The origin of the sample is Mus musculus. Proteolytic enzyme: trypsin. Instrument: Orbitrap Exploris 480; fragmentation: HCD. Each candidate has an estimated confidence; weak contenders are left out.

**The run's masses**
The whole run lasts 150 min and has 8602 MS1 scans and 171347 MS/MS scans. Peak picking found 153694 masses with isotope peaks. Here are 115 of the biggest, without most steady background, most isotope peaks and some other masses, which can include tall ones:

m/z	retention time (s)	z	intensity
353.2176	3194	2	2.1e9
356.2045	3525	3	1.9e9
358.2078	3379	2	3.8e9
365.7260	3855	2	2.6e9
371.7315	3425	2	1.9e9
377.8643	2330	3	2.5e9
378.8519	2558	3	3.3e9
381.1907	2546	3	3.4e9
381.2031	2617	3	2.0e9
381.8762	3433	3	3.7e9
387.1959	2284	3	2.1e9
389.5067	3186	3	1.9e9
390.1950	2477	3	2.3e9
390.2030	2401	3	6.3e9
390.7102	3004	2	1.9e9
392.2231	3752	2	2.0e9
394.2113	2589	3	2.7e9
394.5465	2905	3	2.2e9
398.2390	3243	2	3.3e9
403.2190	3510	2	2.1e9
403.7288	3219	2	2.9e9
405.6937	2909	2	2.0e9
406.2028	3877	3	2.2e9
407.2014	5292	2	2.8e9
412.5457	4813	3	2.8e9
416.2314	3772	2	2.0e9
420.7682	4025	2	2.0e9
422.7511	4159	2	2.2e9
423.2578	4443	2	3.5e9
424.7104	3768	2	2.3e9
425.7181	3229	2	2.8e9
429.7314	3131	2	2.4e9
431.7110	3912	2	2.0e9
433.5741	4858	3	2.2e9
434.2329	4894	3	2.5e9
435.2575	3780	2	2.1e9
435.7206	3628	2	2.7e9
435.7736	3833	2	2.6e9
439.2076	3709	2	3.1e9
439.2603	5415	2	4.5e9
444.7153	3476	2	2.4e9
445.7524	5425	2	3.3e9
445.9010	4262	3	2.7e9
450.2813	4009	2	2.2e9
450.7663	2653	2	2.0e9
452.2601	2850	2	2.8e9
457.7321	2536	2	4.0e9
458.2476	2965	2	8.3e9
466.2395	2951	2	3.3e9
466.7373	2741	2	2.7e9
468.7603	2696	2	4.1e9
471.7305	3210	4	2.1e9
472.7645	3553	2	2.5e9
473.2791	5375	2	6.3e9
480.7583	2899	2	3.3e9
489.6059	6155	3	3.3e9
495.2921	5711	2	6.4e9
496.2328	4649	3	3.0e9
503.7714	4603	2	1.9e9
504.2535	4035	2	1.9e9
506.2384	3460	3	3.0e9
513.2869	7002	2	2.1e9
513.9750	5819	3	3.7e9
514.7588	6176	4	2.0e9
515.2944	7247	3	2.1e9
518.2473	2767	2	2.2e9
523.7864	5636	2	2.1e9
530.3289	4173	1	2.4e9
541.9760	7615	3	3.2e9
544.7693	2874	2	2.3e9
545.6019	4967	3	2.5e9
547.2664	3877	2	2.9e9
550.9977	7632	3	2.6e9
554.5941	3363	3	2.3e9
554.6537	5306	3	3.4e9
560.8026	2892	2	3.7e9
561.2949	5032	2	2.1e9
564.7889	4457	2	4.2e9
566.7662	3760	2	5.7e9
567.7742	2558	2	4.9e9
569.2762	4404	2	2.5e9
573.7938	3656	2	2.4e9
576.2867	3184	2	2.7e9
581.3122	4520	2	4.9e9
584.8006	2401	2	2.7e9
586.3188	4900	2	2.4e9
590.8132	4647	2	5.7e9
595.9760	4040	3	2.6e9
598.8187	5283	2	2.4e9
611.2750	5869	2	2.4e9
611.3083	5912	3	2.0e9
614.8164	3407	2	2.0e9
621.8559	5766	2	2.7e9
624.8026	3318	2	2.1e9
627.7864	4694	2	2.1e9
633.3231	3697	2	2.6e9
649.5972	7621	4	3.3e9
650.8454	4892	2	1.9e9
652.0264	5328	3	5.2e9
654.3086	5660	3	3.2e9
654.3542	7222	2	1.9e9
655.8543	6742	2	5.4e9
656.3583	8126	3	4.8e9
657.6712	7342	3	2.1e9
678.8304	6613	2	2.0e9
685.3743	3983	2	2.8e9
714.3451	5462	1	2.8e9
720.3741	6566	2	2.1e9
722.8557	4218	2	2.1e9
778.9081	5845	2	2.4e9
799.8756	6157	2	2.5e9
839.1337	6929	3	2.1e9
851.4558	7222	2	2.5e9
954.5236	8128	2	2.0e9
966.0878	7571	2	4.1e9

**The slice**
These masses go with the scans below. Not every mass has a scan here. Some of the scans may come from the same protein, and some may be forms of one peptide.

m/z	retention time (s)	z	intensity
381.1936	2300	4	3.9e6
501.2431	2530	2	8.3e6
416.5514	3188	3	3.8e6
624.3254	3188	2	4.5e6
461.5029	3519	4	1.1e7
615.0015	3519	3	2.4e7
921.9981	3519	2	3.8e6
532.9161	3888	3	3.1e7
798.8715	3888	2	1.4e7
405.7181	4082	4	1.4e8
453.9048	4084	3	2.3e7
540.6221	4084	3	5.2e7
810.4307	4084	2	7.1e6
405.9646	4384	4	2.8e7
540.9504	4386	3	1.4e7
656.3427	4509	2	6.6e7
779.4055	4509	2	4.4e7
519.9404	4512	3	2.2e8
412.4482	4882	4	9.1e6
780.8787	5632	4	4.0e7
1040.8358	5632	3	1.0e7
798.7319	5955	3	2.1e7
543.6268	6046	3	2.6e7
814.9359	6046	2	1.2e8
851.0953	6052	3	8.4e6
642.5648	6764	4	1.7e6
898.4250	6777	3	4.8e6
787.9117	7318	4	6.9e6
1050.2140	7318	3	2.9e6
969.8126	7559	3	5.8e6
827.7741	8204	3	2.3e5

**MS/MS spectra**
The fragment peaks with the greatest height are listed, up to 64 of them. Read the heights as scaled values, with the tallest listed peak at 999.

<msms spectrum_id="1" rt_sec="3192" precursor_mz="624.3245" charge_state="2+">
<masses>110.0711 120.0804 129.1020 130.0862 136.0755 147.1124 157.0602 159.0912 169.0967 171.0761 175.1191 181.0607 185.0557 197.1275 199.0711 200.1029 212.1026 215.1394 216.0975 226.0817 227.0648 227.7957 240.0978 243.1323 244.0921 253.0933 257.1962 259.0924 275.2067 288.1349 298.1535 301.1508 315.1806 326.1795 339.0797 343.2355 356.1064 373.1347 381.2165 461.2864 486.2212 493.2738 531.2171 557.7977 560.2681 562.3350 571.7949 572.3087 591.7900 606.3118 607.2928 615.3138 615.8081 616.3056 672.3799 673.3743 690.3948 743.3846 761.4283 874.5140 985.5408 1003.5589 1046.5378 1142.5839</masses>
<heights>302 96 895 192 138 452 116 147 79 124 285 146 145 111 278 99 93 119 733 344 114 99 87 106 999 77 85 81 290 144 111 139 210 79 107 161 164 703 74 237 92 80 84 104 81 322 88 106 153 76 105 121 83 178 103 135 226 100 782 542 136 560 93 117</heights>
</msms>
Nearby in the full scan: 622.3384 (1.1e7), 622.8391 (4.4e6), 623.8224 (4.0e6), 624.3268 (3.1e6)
Proposed sequence: NEELAQTWKK via the M+1 peak [0.99]
Protein: Nuclear protein localization protein 4 homolog (Nploc4, P60670)
Labelled peaks: 244.0921 (b2); 129.1020 (y1-H2O); 761.4283 (y6); 216.0975 (a2); 373.1347 (b3); 1003.5589 (y8); 874.5140 (y7); 147.1124 (y1); 226.0817 (b2-H2O); 562.3350 (y4); 275.2067 (y2); 461.2864 (y3); 690.3948 (y5); 315.1806 (int WK); 130.0862 (y1-NH3); 356.1064 (b3-NH3); 159.0912 (immonium W); 288.1349 (int TW); 301.1508 (int AQT); 985.5408 (y8-H2O); 615.3138 (p-NH3^2); 215.1394 (int EL-CO); 227.0648 (b2-NH3); 243.1323 (int EL); 557.7977 (y9-H2O^2); 672.3799 (y5-H2O); 200.1029 (int AQ); 486.2212 (b4); 257.1962 (y2-H2O); 259.0924 (int EE); 493.2738 (y8-H2O^2); 381.2165 (y6^2)

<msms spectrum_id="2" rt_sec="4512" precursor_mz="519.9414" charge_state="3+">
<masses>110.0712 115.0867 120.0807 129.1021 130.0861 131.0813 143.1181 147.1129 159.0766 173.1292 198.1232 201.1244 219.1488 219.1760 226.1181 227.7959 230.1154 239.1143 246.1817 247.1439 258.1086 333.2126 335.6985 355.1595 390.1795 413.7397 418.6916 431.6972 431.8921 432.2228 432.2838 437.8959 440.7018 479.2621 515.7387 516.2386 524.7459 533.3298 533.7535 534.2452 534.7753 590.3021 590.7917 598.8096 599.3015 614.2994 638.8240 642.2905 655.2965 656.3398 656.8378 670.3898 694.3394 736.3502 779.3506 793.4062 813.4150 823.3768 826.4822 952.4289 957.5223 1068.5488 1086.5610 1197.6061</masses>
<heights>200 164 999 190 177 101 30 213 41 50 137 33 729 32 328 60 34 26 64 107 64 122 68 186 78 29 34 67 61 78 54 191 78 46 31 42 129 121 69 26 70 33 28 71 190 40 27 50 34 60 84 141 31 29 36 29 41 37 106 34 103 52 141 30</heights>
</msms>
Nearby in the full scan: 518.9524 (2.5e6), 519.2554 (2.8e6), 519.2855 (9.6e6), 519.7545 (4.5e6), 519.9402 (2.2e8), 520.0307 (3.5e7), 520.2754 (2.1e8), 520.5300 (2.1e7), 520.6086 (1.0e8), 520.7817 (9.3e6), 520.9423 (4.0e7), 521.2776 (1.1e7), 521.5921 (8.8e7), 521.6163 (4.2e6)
Proposed sequence: FVPQEMGVHTVSVK [0.99]
Protein: Filamin-B (Flnb, Q80X90)
Labelled peaks: 120.0807 (immonium F); 219.1488 (a2); 226.1181 (int PQ); 147.1129 (y1); 110.0712 (immonium H); 437.8959 (y12^3); 129.1021 (y1-H2O); 599.3015 (y11-NH3^2); 355.1595 (int PQE); 130.0861 (y1-NH3); 670.3898 (y6); 1086.5610 (y10); 198.1232 (int PQ-CO); 333.2126 (y3); 533.3298 (y5); 247.1439 (b2); 826.4822 (y8); 957.5223 (y9); 656.8378 (y12^2 13C); 598.8096 (y11-H2O^2); 534.7753 (y10-H2O^2); 335.6985 (y6^2); 258.1086 (int QE); 246.1817 (y2); 656.3398 (y12^2); 432.2838 (y4); 1068.5488 (y10-H2O); 173.1292 (int TV-CO); 642.2905 (int PQEMGV); 479.2621 (y9^2); 230.1154 (int QE-CO); 201.1244 (int TV); 1197.6061 (y11-NH3); 413.7397 (y8^2); 239.1143 (int HT)

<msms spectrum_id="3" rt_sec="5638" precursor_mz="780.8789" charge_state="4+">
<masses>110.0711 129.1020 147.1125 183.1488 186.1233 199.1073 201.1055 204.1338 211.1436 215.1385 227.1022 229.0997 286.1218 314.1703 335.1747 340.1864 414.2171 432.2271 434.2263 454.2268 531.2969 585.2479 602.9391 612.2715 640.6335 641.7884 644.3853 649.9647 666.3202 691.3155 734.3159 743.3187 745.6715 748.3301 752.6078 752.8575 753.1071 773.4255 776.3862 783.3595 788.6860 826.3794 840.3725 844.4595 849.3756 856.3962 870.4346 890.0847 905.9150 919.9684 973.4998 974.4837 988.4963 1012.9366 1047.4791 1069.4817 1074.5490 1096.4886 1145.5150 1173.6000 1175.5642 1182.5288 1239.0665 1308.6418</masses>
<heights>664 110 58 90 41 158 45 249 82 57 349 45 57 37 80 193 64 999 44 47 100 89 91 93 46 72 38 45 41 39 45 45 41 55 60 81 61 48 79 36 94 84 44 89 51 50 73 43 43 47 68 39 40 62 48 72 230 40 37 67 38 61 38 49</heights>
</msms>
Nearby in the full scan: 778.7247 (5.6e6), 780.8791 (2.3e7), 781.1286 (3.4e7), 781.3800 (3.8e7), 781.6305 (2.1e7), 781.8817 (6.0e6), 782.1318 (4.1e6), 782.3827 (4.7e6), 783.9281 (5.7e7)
Proposed sequence: IPEINSSDMSAHVTSPSGHVTEAEIVPMGK [0.99]
Protein: Filamin-B (Flnb, Q80X90)
Labelled peaks: 432.2271 (y4); 110.0711 (immonium H); 227.1022 (int PE); 204.1338 (y2); 1074.5490 (y10); 340.1864 (b3); 199.1073 (int PE-CO); 129.1020 (y1-H2O); 531.2969 (y5); 183.1488 (a2); 844.4595 (y8); 826.3794 (b24^3); 211.1436 (b2); 752.8575 (y29^4 13C); 335.1747 (y3); 776.3862 (y15^2); 870.4346 (y17^2); 641.7884 (b12^2); 973.4998 (y9); 414.2171 (y8-NH3^2); 753.1071 (y29^4 13C2); 752.6078 (y29^4); 147.1125 (y1); 286.1218 (int PMG); 856.3962 (b8); 773.4255 (y7); 454.2268 (int PEIN); 919.9684 (y18^2); 229.0997 (int PM); 649.9647 (b19^3); 201.1055 (int PM-CO); 905.9150 (b18^2); 890.0847 (y26^3); 186.1233 (y2-H2O); 988.4963 (y19^2); 1239.0665 (b24^2); 644.3853 (y6); 1145.5150 (b11); 314.1703 (int AEI); 783.3595 (b23^3)

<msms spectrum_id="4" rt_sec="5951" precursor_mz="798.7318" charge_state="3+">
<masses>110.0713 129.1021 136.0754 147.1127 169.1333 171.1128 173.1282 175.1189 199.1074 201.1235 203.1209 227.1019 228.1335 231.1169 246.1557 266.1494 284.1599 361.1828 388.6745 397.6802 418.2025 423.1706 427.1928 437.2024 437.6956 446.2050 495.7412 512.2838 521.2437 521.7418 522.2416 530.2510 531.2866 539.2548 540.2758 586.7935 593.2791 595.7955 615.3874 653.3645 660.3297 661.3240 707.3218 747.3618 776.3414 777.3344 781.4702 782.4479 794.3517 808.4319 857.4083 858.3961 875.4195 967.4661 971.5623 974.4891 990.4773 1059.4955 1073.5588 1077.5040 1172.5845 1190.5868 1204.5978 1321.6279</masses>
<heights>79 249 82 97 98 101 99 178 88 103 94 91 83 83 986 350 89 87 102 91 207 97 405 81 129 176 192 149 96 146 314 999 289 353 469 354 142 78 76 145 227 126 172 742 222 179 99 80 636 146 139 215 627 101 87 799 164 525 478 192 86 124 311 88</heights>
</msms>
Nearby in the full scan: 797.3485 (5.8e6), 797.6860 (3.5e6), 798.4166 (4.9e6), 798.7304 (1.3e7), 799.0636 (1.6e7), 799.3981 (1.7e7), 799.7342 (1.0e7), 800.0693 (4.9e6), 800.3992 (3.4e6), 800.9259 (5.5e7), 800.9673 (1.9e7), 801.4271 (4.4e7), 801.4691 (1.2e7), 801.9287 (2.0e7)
Proposed sequence: NGNHVANSPVSIMVVQSEIGDAR [0.99]
Protein: Filamin-B (Flnb, Q80X90)
Labelled peaks: 530.2510 (b11-H2O^2); 246.1557 (y2); 974.4891 (y9); 747.3618 (y7); 794.3517 (b8); 875.4195 (y8); 1059.4955 (b11-H2O); 1073.5588 (y10); 586.7935 (b12-H2O^2); 539.2548 (b11^2); 266.1494 (y5^2); 522.2416 (b5); 1204.5978 (y11); 531.2866 (y5); 660.3297 (y6); 776.3414 (b8-H2O); 858.3961 (y8-NH3); 418.2025 (y4); 495.7412 (b10^2); 1077.5040 (b11); 175.1189 (y1); 446.2050 (b9^2); 707.3218 (b7); 990.4773 (b10); 593.2791 (b6); 857.4083 (y8-H2O); 437.6956 (b9-NH3^2); 661.3240 (b13^2); 1190.5868 (b12); 201.1235 (int SI); 388.6745 (b8-H2O^2); 171.1128 (int VA); 173.1282 (int SI-CO); 423.1706 (b4); 203.1209 (int MV-CO); 397.6802 (b8^2); 284.1599 (int SPV); 1321.6279 (b13); 361.1828 (y3); 1172.5845 (b12-H2O); 228.1335 (int VQ); 231.1169 (int MV); 437.2024 (b9-H2O^2); 110.0713 (immonium H); 595.7955 (b12^2)

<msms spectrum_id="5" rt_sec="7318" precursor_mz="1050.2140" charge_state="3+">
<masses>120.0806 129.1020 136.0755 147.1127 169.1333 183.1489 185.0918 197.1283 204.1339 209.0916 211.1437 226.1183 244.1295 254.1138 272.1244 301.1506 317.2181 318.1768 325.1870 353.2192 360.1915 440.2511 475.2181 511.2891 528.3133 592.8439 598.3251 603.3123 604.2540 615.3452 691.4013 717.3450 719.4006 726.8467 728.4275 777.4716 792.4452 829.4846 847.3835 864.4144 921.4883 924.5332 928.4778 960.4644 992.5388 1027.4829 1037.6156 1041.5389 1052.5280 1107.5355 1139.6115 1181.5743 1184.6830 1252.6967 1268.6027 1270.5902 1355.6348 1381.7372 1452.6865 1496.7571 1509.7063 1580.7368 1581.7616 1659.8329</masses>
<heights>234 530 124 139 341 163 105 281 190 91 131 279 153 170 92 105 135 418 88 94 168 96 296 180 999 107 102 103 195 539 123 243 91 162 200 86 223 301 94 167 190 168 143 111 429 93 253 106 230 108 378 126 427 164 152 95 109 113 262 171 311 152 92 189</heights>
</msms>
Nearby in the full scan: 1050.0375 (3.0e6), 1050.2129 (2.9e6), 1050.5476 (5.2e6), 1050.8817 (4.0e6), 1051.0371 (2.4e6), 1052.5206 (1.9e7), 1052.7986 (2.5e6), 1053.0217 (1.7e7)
Proposed sequence: IKHGDLLFLFPSSLAGPSSEMETSTSVGLK [0.99]
Protein: Nuclear protein localization protein 4 homolog (Nploc4, P60670)
Labelled peaks: 129.1020 (y1-H2O); 1184.6830 (b10); 1509.7063 (y15); 226.1183 (int AGP); 1452.6865 (y14); 1037.6156 (b9); 120.0806 (immonium F); 1052.5280 (y10); 792.4452 (y8); 921.4883 (y9); 254.1138 (int PSS-H2O); 924.5332 (b8); 726.8467 (y14^2); 244.1295 (int SVG); 1268.6027 (y12); 1580.7368 (y16); 147.1127 (y1); 317.2181 (y3); 1181.5743 (y11); 691.4013 (y7); 1355.6348 (y13); 592.8439 (b10^2); 272.1244 (int PSS); 719.4006 (b13-H2O^2)

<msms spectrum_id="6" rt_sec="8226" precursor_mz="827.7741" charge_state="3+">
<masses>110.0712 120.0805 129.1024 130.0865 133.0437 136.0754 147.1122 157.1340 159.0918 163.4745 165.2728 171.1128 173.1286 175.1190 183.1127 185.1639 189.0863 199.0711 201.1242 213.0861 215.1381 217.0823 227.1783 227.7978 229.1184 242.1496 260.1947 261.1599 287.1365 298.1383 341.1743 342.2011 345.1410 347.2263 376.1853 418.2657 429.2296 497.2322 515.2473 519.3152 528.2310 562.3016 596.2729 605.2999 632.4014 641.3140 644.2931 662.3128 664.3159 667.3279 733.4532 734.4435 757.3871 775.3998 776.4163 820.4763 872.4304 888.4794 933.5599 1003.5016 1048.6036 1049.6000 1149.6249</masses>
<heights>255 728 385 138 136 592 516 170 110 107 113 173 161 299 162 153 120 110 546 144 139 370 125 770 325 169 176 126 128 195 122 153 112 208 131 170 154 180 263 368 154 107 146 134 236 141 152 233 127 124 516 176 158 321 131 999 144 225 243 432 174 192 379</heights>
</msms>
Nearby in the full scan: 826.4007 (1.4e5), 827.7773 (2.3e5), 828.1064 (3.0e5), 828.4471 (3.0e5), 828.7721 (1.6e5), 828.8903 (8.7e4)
Proposed sequence: LGSAADFLLDISETDLSTLTASIK [0.90]
Protein: Filamin-B (Flnb, Q80X90)
Labelled peaks: 820.4763 (y8); 120.0805 (immonium F); 201.1242 (y4-NH3^2); 147.1122 (y1); 733.4532 (y7); 1003.5016 (b10); 129.1024 (y1-H2O); 1149.6249 (y11); 217.0823 (int SE); 519.3152 (y5); 229.1184 (int LD); 775.3998 (b8); 515.2473 (b6); 933.5599 (y9); 632.4014 (y6); 662.3128 (b7); 888.4794 (b9); 347.2263 (y3); 1049.6000 (y10 13C); 497.2322 (b6-H2O); 260.1947 (y2); 1048.6036 (y10); 171.1128 (b2); 418.2657 (y4); 757.3871 (b8-H2O); 342.2011 (int LLD); 644.2931 (b7-H2O); 215.1381 (int TL); 130.0865 (y1-NH3); 376.1853 (int DFL); 287.1365 (int GSAA); 261.1599 (int FL); 189.0863 (int ST); 345.1410 (int SAAD); 199.0711 (int SE-H2O)

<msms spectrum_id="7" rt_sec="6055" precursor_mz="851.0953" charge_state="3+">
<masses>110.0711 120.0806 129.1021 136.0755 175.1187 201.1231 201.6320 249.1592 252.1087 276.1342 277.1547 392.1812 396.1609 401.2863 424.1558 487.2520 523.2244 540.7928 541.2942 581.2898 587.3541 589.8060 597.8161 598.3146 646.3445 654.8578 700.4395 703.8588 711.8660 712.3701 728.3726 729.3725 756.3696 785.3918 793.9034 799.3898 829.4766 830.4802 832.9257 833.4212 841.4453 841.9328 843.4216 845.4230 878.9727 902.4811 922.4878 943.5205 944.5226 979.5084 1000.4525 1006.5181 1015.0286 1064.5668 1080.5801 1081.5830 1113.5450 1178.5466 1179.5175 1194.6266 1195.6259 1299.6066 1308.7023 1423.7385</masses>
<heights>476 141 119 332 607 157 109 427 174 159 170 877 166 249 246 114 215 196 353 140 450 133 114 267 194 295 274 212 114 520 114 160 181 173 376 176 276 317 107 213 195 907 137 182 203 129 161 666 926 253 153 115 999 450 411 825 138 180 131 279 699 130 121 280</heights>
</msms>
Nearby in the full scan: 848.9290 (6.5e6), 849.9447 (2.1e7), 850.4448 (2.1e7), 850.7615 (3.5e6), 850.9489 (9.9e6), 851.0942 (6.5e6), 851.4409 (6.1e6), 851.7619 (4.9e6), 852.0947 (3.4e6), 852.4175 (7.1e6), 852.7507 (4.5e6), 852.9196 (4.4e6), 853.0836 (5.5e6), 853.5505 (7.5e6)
Proposed sequence: N(deam)GNHVANSPVSIMVVQSEIGDARR [0.60]; alternatively NGN(deam)HVANSPVSIMVVQSEIGDARR [0.25]
Localization is not certain.
Protein: Filamin-B (Flnb, Q80X90)
Labelled peaks (best match): 1015.0286 (y19^2); 175.1187 (y1); 110.0711 (immonium H); 1064.5668 (y20^2); 979.5084 (y18^2); 424.1558 (b4); 523.2244 (b5); 878.9727 (y16^2); 845.4230 (p-NH3^3); 396.1609 (a4); 922.4878 (y17^2); 1006.5181 (y19-NH3^2); 201.6320 (y3^2)

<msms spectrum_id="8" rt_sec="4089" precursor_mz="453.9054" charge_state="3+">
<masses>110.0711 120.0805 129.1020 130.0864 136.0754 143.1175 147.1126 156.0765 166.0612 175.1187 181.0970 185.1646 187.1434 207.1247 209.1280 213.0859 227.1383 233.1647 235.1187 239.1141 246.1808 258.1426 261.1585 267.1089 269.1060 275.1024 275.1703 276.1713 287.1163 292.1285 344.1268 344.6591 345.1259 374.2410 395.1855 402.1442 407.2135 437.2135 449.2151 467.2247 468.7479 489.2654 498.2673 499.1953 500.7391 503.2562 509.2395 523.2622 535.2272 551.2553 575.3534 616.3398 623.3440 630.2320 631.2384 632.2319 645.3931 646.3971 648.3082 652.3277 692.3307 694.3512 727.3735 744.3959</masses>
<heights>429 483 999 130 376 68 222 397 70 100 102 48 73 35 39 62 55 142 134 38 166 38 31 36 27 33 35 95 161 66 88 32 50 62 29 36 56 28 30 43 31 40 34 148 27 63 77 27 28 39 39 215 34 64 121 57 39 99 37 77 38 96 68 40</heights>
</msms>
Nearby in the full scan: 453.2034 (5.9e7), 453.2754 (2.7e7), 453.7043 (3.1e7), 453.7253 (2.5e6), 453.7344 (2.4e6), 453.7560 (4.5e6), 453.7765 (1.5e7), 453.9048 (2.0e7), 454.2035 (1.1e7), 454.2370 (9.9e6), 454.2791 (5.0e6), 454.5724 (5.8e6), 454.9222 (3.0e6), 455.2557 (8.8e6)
Proposed sequence: PHENGIHTIDVK [0.60]
Protein: Filamin-B (Flnb, Q80X90), if the peptide is right
Labelled peaks: 129.1020 (y1-H2O); 110.0711 (immonium H); 147.1126 (y1); 246.1808 (y2); 235.1187 (b2); 130.0864 (y1-NH3); 648.3082 (b6); 207.1247 (a2); 535.2272 (b5)

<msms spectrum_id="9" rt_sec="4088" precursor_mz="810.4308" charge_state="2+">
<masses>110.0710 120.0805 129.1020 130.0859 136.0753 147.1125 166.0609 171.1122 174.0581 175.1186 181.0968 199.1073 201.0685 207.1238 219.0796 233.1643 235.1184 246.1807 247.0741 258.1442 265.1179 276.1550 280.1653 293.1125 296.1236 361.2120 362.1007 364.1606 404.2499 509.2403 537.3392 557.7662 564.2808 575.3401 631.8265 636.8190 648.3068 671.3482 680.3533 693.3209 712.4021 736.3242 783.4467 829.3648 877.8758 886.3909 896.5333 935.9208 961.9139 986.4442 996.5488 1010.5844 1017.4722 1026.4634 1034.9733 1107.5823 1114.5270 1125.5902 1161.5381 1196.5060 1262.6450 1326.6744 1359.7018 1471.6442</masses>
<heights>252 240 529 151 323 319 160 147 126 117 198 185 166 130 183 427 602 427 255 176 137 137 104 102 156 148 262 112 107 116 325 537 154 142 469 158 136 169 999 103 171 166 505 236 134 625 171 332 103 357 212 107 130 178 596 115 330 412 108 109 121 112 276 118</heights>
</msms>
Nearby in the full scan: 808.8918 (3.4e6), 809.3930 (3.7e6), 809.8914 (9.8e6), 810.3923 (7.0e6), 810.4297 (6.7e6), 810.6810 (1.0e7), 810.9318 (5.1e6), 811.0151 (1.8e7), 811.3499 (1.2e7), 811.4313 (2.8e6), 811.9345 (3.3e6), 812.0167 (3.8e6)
Proposed sequence: FIPHENGIHTIDVK [0.99]
Protein: Filamin-B (Flnb, Q80X90)
Labelled peaks: 680.3533 (y12^2); 129.1020 (y1-H2O); 631.8265 (y11^2); 233.1643 (a2); 246.1807 (y2); 1125.5902 (y10); 147.1125 (y1); 1359.7018 (y12); 110.0710 (immonium H); 120.0805 (immonium F); 996.5488 (y9); 712.4021 (y6); 671.3482 (y12-H2O^2); 130.0859 (y1-NH3); 361.2120 (y3); 575.3401 (y5); 648.3068 (int PHENGI); 1262.6450 (y11); 1107.5823 (y10-H2O); 364.1606 (int PHE)
Probably mixed in: MDDPTVNWSNERYEEC(cam)KEK/3 at m/z 810.68, with 247.0741 (b2); 276.1550 (y2); 362.1007 (b3); 404.2499 (y3); 564.2808 (y4); 693.3209 (y5); 1471.6442 (y11)

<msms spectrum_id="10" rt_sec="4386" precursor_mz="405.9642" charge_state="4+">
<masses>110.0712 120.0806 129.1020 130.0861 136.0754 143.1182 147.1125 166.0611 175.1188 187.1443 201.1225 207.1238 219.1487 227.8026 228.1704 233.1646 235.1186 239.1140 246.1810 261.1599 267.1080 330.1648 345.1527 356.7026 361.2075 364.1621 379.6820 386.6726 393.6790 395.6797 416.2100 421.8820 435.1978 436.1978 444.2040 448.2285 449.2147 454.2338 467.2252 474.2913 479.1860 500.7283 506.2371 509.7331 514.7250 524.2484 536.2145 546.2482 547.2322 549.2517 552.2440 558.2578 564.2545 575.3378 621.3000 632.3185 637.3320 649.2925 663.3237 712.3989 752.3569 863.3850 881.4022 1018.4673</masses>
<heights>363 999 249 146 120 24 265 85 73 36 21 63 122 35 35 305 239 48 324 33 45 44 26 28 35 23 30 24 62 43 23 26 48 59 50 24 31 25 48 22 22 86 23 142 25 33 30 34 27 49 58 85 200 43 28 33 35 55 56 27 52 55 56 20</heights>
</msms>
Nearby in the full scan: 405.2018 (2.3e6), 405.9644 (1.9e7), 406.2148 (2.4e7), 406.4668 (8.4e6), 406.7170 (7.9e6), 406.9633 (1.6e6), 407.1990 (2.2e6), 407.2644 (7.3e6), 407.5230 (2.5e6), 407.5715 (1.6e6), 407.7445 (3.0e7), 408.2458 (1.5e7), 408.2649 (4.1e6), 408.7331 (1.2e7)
Against scan 9, this peptide measures about 0.98 Da heavier. Shared peaks include scan 9's y1, y2, y3, y5 and y6. Shifted by that mass, divided by the ion's charge: that scan's y11^2 to 632.3185.
Proposed sequence: FIPHEN(deam)GIHTIDVK [0.90]
Protein: Filamin-B (Flnb, Q80X90)
Labelled peaks: 120.0806 (immonium F); 110.0712 (immonium H); 246.1810 (y2); 233.1646 (a2); 147.1125 (y1); 129.1020 (y1-H2O); 235.1186 (int PH); 130.0861 (y1-NH3); 207.1238 (int PH-CO); 649.2925 (int PHEN(deam)GI); 239.1140 (int HT); 467.2252 (int HTID); 267.1080 (int HE); 330.1648 (int TID); 575.3378 (y5); 361.2075 (y3); 228.1704 (y2-H2O); 632.3185 (y11^2); 261.1599 (b2); 356.7026 (y6^2); 712.3989 (y6); 421.8820 (y11^3); 454.2338 (y12^3); 364.1621 (int PHE); 474.2913 (y4); 479.1860 (int PHEN(deam))

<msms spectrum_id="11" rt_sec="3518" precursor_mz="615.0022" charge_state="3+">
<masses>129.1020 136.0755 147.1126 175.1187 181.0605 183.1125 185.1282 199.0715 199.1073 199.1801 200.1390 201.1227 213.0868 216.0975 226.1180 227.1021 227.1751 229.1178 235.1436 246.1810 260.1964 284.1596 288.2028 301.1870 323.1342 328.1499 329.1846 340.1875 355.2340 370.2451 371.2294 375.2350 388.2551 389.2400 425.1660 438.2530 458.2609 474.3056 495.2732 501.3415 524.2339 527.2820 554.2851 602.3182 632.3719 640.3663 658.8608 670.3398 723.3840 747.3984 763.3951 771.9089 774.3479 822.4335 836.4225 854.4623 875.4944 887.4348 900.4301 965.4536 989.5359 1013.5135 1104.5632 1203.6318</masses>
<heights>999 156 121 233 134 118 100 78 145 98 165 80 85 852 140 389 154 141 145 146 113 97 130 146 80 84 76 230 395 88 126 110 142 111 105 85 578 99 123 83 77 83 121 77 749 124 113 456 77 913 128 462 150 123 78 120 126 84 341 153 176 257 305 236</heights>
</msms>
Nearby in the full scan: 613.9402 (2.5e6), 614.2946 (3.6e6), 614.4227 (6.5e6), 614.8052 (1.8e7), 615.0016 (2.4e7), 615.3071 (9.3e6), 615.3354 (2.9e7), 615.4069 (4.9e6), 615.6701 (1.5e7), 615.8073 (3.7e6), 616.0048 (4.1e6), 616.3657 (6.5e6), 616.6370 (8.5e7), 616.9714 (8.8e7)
Proposed sequence: KATPEIVDNKDGTVTVR [0.99]
Protein: Filamin-B (Flnb, Q80X90)
Labelled peaks: 747.3984 (y7); 632.3719 (y6); 771.9089 (y14^2); 1104.5632 (y10); 1203.6318 (y11); 175.1187 (y1); 340.1875 (int PEI); 989.5359 (y9); 200.1390 (b2); 301.1870 (b3); 763.3951 (y14-NH3^2); 875.4944 (y8); 640.3663 (b6); 495.2732 (y9^2); 822.4335 (y15^2); 554.2851 (int PEIVD); 854.4623 (b8); 183.1125 (b2-NH3); 658.8608 (y12^2); 375.2350 (y3); 474.3056 (y4); 284.1596 (b3-NH3); 438.2530 (y8^2); 328.1499 (int TPE); 527.2820 (b5); 602.3182 (y11^2); 723.3840 (y13^2)
Probably mixed in: SQITEPDPDVK/2 at m/z 614.80, with 147.1126 (y1); 216.0975 (b2); 246.1810 (y2); 329.1846 (b3); 458.2609 (y4); 670.3398 (y6); 900.4301 (y8); 1013.5135 (y9)

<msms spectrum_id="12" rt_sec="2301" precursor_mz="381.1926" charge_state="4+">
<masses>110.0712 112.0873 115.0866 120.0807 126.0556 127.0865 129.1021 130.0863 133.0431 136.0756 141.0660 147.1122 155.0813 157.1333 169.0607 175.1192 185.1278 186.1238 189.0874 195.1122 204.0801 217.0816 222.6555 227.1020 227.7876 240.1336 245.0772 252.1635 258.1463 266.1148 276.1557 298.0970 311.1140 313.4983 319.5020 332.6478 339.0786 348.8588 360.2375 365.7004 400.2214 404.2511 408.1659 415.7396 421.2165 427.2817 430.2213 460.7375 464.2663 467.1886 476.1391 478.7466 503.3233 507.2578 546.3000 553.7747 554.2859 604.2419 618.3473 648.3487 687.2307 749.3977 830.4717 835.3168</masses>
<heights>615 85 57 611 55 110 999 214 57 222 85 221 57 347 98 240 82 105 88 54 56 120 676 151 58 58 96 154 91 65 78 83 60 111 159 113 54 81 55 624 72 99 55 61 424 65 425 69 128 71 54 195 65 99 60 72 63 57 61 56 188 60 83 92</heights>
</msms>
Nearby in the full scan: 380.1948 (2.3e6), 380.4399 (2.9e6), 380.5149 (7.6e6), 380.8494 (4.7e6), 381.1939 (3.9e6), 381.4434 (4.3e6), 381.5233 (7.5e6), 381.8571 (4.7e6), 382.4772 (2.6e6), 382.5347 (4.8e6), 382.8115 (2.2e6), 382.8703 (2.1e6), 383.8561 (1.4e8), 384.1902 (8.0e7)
Proposed sequence: ALAC(cam)HHDVDVKEK [0.99]
Protein: Armadillo repeat-containing protein 10 (Armc10, Q9D0L7)
Labelled peaks: 129.1021 (y1-H2O); 110.0712 (immonium H); 157.1333 (a2); 147.1122 (y1); 130.0863 (y1-NH3); 252.1635 (y4^2); 404.2511 (y3); 258.1463 (y2-H2O); 185.1278 (b2); 276.1557 (y2); 553.7747 (y9^2); 467.1886 (int HDVD); 503.3233 (y4); 618.3473 (y5); 133.0431 (immonium C(cam))

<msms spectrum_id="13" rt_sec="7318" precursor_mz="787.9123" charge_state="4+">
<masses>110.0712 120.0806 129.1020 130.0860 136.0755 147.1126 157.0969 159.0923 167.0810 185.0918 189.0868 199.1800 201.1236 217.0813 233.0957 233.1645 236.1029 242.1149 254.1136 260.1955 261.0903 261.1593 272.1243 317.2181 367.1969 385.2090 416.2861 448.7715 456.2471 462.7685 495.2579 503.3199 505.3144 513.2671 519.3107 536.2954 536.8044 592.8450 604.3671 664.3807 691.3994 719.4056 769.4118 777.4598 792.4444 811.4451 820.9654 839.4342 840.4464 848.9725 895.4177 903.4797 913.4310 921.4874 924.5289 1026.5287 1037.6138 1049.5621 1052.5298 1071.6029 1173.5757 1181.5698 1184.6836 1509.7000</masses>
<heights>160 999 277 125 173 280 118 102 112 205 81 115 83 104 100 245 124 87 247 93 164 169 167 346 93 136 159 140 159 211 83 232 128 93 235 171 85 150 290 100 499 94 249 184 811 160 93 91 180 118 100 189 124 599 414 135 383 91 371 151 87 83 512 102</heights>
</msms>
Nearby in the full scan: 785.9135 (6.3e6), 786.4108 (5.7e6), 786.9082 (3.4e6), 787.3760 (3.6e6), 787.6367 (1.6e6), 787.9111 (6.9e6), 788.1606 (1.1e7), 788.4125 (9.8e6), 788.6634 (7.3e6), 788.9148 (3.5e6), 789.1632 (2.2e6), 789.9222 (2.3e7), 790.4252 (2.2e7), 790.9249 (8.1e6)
The same neutral mass as scan 5, in a different charge state and at about the same time. The peaks in common include scan 5's y1, y3, y7, y8, y9, y10, y11 and y15.
Proposed sequence: IKHGDLLFLFPSSLAGPSSEMETSTSVGLK [0.99]
Protein: Nuclear protein localization protein 4 homolog (Nploc4, P60670)
Labelled peaks: 120.0806 (immonium F); 792.4444 (y8); 921.4874 (y9); 1184.6836 (b10); 691.3994 (y7); 924.5289 (b8); 1037.6138 (b9); 1052.5298 (y10); 317.2181 (y3); 604.3671 (y6); 147.1126 (y1); 129.1020 (y1-H2O); 254.1136 (int PSS-H2O); 233.1645 (int LF-CO); 519.3107 (b9^2); 503.3199 (y5); 462.7685 (b8^2); 185.0918 (int PS); 903.4797 (y9-H2O); 777.4598 (b7); 261.1593 (int LF); 272.1243 (int PSS); 261.0903 (int EM); 110.0712 (immonium H); 456.2471 (int PSSLA); 416.2861 (y4); 592.8450 (b10^2); 385.2090 (int PSSL); 130.0860 (y1-NH3); 157.0969 (int VG); 848.9725 (b16^2); 167.0810 (int PS-H2O); 217.0813 (int SE); 1509.7000 (y15); 664.3807 (b6); 233.0957 (int EM-CO); 513.2671 (int PSSLAG); 260.1955 (y2); 242.1149 (int GPS); 1181.5698 (y11); 201.1236 (int SL); 189.0868 (int TS)

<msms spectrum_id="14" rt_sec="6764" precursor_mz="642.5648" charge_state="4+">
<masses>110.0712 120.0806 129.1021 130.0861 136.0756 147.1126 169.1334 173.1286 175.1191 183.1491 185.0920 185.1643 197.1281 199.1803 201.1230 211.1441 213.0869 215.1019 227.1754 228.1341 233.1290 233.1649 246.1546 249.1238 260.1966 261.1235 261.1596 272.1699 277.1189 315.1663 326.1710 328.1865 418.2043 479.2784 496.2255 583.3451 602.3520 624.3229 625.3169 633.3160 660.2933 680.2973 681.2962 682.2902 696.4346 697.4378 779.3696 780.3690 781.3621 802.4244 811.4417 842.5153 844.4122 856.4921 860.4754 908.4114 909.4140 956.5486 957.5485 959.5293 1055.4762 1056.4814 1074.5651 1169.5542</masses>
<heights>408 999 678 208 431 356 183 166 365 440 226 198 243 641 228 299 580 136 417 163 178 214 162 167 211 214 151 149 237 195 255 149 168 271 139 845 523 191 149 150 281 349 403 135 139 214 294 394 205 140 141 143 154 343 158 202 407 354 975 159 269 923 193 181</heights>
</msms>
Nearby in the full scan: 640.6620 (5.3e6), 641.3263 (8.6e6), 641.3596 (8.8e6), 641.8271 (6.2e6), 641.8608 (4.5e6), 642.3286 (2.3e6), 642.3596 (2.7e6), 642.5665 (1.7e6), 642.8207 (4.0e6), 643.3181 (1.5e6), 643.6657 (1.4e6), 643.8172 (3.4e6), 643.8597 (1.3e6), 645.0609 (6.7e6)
Proposed sequence: FNDEHIPDSPYLVPVIAPSDDAR [0.60]
Protein: Filamin-B (Flnb, Q80X90), if the peptide is right
Labelled peaks: 120.0806 (immonium F); 136.0756 (immonium Y); 110.0712 (immonium H); 175.1191 (y1); 660.2933 (y6); 246.1546 (y2); 844.4122 (y8)
Probably mixed in: ILFEVFDENR/2 at m/z 641.33, with 227.1754 (b2); 418.2043 (y3); 602.3520 (b5); 680.2973 (y5); 779.3696 (y6); 908.4114 (y7); 1055.4762 (y8)

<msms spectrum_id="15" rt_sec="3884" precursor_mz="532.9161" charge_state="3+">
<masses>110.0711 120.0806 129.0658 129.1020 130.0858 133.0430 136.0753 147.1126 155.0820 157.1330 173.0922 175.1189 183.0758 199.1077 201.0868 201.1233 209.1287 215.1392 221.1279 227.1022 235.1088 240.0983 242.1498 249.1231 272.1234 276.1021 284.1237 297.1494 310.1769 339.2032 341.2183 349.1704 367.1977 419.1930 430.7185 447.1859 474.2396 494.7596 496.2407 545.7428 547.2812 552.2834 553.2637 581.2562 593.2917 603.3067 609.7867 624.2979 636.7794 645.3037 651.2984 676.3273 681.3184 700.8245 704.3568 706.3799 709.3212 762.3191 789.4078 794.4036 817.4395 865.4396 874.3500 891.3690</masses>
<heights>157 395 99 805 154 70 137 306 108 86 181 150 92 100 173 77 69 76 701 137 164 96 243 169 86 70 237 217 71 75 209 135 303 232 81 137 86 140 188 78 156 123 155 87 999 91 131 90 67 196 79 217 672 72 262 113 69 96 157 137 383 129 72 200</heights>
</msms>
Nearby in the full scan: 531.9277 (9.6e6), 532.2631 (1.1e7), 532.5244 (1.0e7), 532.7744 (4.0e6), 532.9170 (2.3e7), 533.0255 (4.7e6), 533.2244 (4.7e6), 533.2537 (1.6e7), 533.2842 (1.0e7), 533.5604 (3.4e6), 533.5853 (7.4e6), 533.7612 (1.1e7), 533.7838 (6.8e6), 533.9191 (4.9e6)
Proposed sequence: VKMDC(cam)QEIPEGYK [0.99]
Protein: Filamin-B (Flnb, Q80X90)
Labelled peaks: 593.2917 (y5); 129.1020 (y1-H2O); 147.1126 (y1); 367.1977 (y3); 284.1237 (int PEG); 297.1494 (y5^2); 891.3690 (b7); 496.2407 (y4); 130.0858 (y1-NH3); 447.1859 (int PEGY); 136.0753 (immonium Y); 706.3799 (y6); 762.3191 (b6); 474.2396 (b4); 874.3500 (b7-NH3); 310.1769 (y2); 133.0430 (immonium C(cam))
Probably mixed in: EAALGAGFSDK/2 at m/z 533.26, with 201.0868 (b2); 272.1234 (b3); 349.1704 (y3); 553.2637 (y5); 624.2979 (y6); 681.3184 (y7); 794.4036 (y8); 865.4396 (y9)

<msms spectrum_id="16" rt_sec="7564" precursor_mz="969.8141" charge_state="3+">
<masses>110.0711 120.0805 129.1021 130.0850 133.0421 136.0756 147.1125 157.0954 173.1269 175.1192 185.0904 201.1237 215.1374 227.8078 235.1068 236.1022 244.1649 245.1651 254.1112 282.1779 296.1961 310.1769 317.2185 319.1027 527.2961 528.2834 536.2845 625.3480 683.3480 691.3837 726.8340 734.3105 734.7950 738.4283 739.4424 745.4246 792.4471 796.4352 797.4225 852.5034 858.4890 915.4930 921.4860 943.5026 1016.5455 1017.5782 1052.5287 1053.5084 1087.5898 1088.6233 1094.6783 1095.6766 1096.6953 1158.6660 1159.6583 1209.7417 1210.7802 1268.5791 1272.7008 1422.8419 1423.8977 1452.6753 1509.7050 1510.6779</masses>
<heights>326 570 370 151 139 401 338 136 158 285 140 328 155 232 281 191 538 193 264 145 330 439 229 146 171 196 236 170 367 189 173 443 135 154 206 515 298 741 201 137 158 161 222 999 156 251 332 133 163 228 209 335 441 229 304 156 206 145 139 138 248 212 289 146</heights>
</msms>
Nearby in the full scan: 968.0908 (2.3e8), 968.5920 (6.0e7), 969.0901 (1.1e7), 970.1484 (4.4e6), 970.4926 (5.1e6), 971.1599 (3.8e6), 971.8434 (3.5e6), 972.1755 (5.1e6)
Relative to scan 13, this peptide measures about 241.20 Da lighter. The peaks in common include that scan's y1, y3, y8, y9, y10 and y15. Moved by the same mass: scan 13's b10 to 943.5026 (b8 here).
Proposed sequence: HGDLLFLFPSSLAGPSSEMETSTSVGLK [0.90]
Protein: Nuclear protein localization protein 4 homolog (Nploc4, P60670)
Labelled peaks: 943.5026 (b8); 796.4352 (b7); 120.0805 (immonium F); 129.1021 (y1-H2O); 683.3480 (b6); 147.1125 (y1); 1052.5287 (y10); 110.0711 (immonium H); 792.4471 (y8); 1509.7050 (y15); 536.2845 (b5); 317.2185 (y3); 921.4860 (y9); 1452.6753 (y14); 130.0850 (y1-NH3)

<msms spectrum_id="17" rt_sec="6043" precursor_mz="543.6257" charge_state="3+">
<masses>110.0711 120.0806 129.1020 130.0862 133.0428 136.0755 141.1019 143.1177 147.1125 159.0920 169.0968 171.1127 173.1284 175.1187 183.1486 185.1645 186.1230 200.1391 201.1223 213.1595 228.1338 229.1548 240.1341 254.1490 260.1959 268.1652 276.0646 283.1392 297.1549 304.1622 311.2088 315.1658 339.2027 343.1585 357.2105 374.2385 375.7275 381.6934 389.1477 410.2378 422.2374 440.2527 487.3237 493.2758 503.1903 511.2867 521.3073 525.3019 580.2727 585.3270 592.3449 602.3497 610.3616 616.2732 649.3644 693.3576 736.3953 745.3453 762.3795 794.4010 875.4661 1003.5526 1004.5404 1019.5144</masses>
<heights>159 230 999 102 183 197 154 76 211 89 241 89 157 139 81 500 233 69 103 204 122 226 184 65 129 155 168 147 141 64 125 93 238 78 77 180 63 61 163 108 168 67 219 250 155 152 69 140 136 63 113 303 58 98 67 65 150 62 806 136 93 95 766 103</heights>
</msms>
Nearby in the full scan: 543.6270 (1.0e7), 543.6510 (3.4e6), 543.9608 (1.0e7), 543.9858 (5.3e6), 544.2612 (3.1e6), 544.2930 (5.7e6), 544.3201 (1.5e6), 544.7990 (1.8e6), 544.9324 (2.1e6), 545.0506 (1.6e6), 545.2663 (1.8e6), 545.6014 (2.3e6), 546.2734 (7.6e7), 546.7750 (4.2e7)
Proposed sequence: APAVATVGSIC(cam)DLNLK [0.99]
Protein: Filamin-B (Flnb, Q80X90)
Labelled peaks: 129.1020 (y1-H2O); 762.3795 (y6); 602.3497 (y5); 493.2758 (b6-H2O); 169.0968 (b2); 339.2027 (b4); 487.3237 (y4); 147.1125 (y1); 240.1341 (b3); 133.0428 (immonium C(cam)); 374.2385 (y3); 389.1477 (int IC(cam)D); 503.1903 (int C(cam)DLN); 268.1652 (int PAV); 141.1019 (a2); 511.2867 (b6); 736.3953 (b9-H2O); 260.1959 (y2); 311.2088 (a4); 592.3449 (b7-H2O); 410.2378 (b5); 1019.5144 (y9); 130.0862 (y1-NH3); 875.4661 (y7); 343.1585 (int DLN); 357.2105 (y3-NH3); 649.3644 (b8-H2O); 440.2527 (int PAVAT); 585.3270 (y5-NH3); 745.3453 (y6-NH3); 381.6934 (y6^2); 610.3616 (b7)

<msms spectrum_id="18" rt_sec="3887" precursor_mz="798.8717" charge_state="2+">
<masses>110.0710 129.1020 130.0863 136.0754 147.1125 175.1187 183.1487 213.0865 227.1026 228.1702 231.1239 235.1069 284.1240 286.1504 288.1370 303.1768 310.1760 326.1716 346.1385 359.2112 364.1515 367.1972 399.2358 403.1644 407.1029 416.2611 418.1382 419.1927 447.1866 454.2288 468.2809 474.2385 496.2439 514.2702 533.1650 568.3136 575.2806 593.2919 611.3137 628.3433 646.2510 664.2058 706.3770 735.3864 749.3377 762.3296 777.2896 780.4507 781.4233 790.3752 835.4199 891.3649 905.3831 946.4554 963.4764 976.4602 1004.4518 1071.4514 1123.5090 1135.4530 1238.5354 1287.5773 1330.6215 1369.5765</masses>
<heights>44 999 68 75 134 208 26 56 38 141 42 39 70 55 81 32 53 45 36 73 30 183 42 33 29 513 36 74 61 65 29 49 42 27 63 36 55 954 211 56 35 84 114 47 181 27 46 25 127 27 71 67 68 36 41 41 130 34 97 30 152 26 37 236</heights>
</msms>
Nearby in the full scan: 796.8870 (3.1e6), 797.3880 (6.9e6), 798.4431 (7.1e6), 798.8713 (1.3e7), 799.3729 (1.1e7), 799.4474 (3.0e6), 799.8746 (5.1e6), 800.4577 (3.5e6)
Same neutral mass as scan 15, in a different charge state and at about the same time. Shared peaks include that scan's b6, b7, y1, y2, y3, y4, y5 and y6.
Proposed sequence: VKMDC(cam)QEIPEGYK [0.99]
Protein: Filamin-B (Flnb, Q80X90)
Labelled peaks: 129.1020 (y1-H2O); 593.2919 (y5); 1369.5765 (y11); 367.1972 (y3); 749.3377 (y12^2); 1238.5354 (y10); 228.1702 (b2); 147.1125 (y1); 1004.4518 (b8); 706.3770 (y6); 1123.5090 (y9); 136.0754 (immonium Y); 359.2112 (b3); 835.4199 (y7); 284.1240 (int PEG); 130.0863 (y1-NH3); 891.3649 (b7); 533.1650 (int DC(cam)QE); 447.1866 (int PEGY); 575.2806 (y5-H2O); 310.1760 (y2); 474.2385 (b4); 496.2439 (y4); 976.4602 (a8); 963.4764 (y8); 227.1026 (int PE); 418.1382 (int C(cam)QE); 946.4554 (y8-NH3); 407.1029 (int MDC(cam)); 762.3296 (b6); 1287.5773 (b11)

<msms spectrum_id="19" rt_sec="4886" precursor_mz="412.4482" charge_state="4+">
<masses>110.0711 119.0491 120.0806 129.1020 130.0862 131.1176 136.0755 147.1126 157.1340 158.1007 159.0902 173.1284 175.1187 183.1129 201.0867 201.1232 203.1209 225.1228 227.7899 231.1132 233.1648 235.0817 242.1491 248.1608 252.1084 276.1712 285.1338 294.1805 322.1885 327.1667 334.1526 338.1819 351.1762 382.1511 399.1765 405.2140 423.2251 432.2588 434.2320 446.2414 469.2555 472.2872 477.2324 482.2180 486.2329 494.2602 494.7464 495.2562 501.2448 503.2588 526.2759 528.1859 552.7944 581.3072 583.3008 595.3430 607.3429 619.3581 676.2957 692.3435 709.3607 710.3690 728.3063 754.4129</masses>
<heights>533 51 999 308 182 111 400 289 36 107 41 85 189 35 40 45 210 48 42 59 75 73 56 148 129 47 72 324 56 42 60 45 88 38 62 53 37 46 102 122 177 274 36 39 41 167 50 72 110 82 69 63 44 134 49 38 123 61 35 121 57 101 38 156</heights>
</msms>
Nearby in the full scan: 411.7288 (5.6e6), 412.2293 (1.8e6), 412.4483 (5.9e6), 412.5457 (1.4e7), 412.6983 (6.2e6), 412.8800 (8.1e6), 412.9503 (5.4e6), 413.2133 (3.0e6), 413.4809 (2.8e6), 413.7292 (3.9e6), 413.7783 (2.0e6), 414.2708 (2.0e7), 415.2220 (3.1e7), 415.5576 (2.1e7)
Proposed sequence: YSLHGSMDHFPSLR [0.90]
Protein: Tyrosine-protein kinase JAK1 (Jak1, P52332)
Labelled peaks: 120.0806 (immonium F); 110.0711 (immonium H); 136.0755 (immonium Y); 472.2872 (y4); 175.1187 (y1); 501.2448 (b4); 619.3581 (y5); 338.1819 (int SLH)
Probably mixed in: MVNHFIAEFK/3 at m/z 412.55, with 147.1126 (y1); 294.1805 (y2); 423.2251 (y3); 482.2180 (b4); 494.2602 (y4); 607.3429 (y5); 754.4129 (y6)

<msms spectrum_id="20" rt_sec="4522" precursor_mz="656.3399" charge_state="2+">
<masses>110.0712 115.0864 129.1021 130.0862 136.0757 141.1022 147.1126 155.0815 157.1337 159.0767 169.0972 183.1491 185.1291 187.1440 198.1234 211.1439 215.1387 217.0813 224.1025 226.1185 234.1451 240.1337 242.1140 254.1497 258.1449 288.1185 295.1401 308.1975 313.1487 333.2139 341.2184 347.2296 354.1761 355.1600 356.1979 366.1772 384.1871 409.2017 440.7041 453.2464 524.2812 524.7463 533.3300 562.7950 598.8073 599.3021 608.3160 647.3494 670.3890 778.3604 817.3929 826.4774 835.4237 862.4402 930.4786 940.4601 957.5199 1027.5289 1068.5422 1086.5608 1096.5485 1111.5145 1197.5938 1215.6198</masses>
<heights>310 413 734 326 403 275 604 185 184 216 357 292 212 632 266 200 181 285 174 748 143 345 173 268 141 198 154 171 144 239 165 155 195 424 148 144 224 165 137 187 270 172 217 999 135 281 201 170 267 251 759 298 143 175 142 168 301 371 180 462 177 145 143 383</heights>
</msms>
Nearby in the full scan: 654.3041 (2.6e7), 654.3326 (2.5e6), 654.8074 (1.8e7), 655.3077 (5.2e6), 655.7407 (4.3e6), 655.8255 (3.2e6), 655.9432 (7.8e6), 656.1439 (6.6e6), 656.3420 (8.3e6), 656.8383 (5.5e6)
Against scan 2, this peptide measures about 246.14 Da lighter. The peaks in common include scan 2's y1, y3, y5, y6, y8, y9 and y10.
Proposed sequence: PQEMGVHTVSVK [0.99]
Protein: Filamin-B (Flnb, Q80X90)
Labelled peaks: 226.1185 (b2); 129.1021 (y1-H2O); 147.1126 (y1); 1086.5608 (y10); 355.1600 (b3); 130.0862 (y1-NH3); 110.0712 (immonium H); 957.5199 (y9); 826.4774 (y8); 599.3021 (y11-NH3^2); 670.3890 (y6); 198.1234 (a2); 333.2139 (y3); 533.3300 (y5); 1068.5422 (y10-H2O); 524.7463 (b10-H2O^2); 1197.5938 (y11-NH3); 440.7041 (b8^2); 598.8073 (y11-H2O^2)

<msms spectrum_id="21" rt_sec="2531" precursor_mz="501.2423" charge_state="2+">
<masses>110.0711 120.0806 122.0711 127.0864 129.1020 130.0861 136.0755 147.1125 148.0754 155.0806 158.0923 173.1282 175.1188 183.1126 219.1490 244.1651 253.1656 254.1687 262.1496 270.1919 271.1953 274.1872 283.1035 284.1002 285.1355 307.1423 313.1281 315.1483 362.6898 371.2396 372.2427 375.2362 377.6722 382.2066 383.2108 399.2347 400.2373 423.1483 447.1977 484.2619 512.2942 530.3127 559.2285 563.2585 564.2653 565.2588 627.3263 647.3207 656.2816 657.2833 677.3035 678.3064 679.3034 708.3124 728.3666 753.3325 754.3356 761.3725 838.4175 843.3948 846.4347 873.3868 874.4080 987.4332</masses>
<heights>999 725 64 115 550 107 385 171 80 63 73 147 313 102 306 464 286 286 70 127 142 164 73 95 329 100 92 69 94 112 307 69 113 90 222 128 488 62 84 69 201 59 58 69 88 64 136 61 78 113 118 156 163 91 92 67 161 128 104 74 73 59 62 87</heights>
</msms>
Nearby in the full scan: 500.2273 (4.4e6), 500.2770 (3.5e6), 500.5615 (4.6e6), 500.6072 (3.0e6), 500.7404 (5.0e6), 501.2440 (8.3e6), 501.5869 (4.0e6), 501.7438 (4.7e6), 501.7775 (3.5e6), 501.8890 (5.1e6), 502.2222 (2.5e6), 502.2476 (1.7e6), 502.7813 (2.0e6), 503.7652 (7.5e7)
Proposed sequence: YGGPN(deam)HISR [0.95]
Protein: Filamin-B (Flnb, Q80X90)
Labelled peaks: 110.0711 (immonium H); 136.0755 (immonium Y); 175.1188 (y1); 512.2942 (y4); 627.3263 (y5); 838.4175 (y8); 362.6898 (y6^2); 158.0923 (y1-NH3); 262.1496 (y2); 375.2362 (y3)

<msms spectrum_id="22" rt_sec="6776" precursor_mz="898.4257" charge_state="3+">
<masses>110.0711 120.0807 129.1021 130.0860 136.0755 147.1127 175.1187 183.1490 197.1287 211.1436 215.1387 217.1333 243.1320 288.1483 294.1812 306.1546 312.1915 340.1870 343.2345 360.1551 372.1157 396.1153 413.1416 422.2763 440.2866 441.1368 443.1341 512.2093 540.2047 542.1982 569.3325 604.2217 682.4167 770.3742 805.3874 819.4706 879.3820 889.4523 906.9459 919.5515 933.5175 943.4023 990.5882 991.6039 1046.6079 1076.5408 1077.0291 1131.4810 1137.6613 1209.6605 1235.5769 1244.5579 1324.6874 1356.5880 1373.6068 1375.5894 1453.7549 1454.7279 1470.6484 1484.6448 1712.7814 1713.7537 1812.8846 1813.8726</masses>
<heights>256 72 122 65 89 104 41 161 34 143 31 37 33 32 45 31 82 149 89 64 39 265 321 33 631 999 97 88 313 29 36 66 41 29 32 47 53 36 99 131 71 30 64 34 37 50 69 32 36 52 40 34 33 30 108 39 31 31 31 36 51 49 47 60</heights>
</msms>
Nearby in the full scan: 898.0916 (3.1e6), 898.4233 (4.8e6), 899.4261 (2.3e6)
Proposed sequence: CVHCVPLEPFDEDYLNHLEPPVK [0.99]
Protein: Nuclear protein localization protein 4 homolog (Nploc4, P60670)
Labelled peaks: 440.2866 (y4); 110.0711 (immonium H); 340.1870 (int PLE); 129.1021 (y1-H2O); 147.1127 (y1); 906.9459 (y15^2); 343.2345 (y3); 136.0755 (immonium Y); 120.0807 (immonium F); 933.5175 (y8); 130.0860 (y1-NH3); 360.1551 (int PFD); 1813.8726 (y15 13C); 1209.6605 (y10); 1076.5408 (y18^2); 819.4706 (y7); 1812.8846 (y15); 294.1812 (int PPV); 682.4167 (y6); 1046.6079 (y9); 569.3325 (y5); 1484.6448 (b13); 422.2763 (y4-H2O); 1324.6874 (y11); 1453.7549 (y12)

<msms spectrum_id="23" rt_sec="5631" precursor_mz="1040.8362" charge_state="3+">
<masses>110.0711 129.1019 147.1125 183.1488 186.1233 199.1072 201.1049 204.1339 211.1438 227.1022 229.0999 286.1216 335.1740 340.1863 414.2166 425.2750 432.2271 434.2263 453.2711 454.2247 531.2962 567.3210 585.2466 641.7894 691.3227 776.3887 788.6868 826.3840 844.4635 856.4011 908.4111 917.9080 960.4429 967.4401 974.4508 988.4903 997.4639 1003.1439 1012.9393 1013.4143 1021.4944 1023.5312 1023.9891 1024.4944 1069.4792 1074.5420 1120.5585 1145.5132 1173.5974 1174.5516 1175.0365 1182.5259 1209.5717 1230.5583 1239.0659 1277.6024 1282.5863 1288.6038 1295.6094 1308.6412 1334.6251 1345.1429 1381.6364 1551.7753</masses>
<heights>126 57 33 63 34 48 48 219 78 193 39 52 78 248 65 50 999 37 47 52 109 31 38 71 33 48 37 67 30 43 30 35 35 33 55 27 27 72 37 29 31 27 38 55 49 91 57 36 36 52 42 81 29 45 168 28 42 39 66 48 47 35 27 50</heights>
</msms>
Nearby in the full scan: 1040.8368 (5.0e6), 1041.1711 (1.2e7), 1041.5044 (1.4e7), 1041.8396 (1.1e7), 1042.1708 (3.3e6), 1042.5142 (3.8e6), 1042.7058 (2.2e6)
The same neutral mass as scan 3, in a different charge state and at about the same time. Shared peaks include scan 3's y2, y3, y4, y5, y8, y10, y15^2 and y19^2.
Proposed sequence: IPEINSSDMSAHVTSPSGHVTEAEIVPMGK [0.99]
Protein: Filamin-B (Flnb, Q80X90)
Labelled peaks: 432.2271 (y4); 340.1863 (b3); 204.1339 (y2); 227.1022 (int PE); 1239.0659 (b24^2); 110.0711 (immonium H); 531.2962 (y5); 1074.5420 (y10); 211.1438 (b2); 335.1740 (y3); 1003.1439 (y29^3); 641.7894 (b12^2); 1295.6094 (b25^2); 414.2166 (y8-NH3^2); 183.1488 (a2); 129.1019 (y1-H2O); 974.4508 (b19^2); 1024.4944 (b20^2 13C); 1174.5516 (b23^2); 286.1216 (int PMG); 1551.7753 (y15); 425.2750 (a4); 776.3887 (y15^2); 199.1072 (int PE-CO); 201.1049 (int PM-CO); 453.2711 (b4); 1334.6251 (y26^2); 1230.5583 (b24-NH3^2); 856.4011 (b8); 1282.5863 (b12); 229.0999 (int PM); 1023.9891 (b20^2); 1173.5974 (y11); 1145.5132 (b11); 1345.1429 (b26^2); 186.1233 (y2-H2O); 147.1125 (y1); 691.3227 (b13^2); 567.3210 (b5); 844.4635 (y8); 1277.6024 (y25^2); 1381.6364 (b13); 988.4903 (y19^2)

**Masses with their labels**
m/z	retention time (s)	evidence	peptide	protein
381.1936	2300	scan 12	ALAC(cam)HHDVDVKEK	Armc10
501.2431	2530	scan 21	YGGPN(deam)HISR	Flnb
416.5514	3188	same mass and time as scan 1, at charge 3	NEELAQTWKK via the M+1 peak	Nploc4
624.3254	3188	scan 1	NEELAQTWKK via the M+1 peak	Nploc4
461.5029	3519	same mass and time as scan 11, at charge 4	KATPEIVDNKDGTVTVR	Flnb
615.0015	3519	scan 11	KATPEIVDNKDGTVTVR	Flnb
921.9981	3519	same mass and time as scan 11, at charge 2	KATPEIVDNKDGTVTVR	Flnb
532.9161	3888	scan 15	VKMDC(cam)QEIPEGYK	Flnb
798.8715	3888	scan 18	VKMDC(cam)QEIPEGYK	Flnb
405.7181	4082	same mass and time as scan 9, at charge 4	FIPHENGIHTIDVK	Flnb
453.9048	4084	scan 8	PHENGIHTIDVK (uncertain)	Flnb, if the peptide is right
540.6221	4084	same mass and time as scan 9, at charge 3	FIPHENGIHTIDVK	Flnb
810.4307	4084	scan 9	FIPHENGIHTIDVK	Flnb
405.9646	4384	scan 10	FIPHEN(deam)GIHTIDVK	Flnb
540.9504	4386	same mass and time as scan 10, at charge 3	FIPHEN(deam)GIHTIDVK	Flnb
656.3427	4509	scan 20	PQEMGVHTVSVK	Flnb
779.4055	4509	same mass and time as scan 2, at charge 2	FVPQEMGVHTVSVK	Flnb
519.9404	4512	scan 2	FVPQEMGVHTVSVK	Flnb
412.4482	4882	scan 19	YSLHGSMDHFPSLR	Jak1
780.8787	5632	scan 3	IPEINSSDMSAHVTSPSGHVTEAEIVPMGK	Flnb
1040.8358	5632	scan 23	IPEINSSDMSAHVTSPSGHVTEAEIVPMGK	Flnb
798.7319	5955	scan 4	NGNHVANSPVSIMVVQSEIGDAR	Flnb
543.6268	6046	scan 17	APAVATVGSIC(cam)DLNLK	Flnb
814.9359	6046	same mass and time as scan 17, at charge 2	APAVATVGSIC(cam)DLNLK	Flnb
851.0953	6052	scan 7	N(deam)GNHVANSPVSIMVVQSEIGDARR (site uncertain)	Flnb
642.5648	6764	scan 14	FNDEHIPDSPYLVPVIAPSDDAR (uncertain)	Flnb, if the peptide is right
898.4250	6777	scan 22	CVHCVPLEPFDEDYLNHLEPPVK	Nploc4
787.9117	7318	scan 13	IKHGDLLFLFPSSLAGPSSEMETSTSVGLK	Nploc4
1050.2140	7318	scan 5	IKHGDLLFLFPSSLAGPSSEMETSTSVGLK	Nploc4
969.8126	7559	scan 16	HGDLLFLFPSSLAGPSSEMETSTSVGLK	Nploc4
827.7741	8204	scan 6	LGSAADFLLDISETDLSTLTASIK	Flnb

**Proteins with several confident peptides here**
- Scans 1, 5, 13, 16 and 22: 4 peptides of Nuclear protein localization protein 4 homolog (Nploc4, P60670). These scans cover residues 69-98, 138-160 and 536-545 of its 608 residues.
- Scans 2, 3, 4, 6, 7, 9, 10, 11, 15, 17, 18, 20, 21 and 23: 11 peptides of Filamin-B (Flnb, Q80X90). These scans cover residues 1771-1787, 1920-1943, 1981-2004, 2105-2150, 2157-2170, 2347-2360, 2427-2439 and 2456-2464 of its 2602 residues. Scans 8 and 14 may belong here too.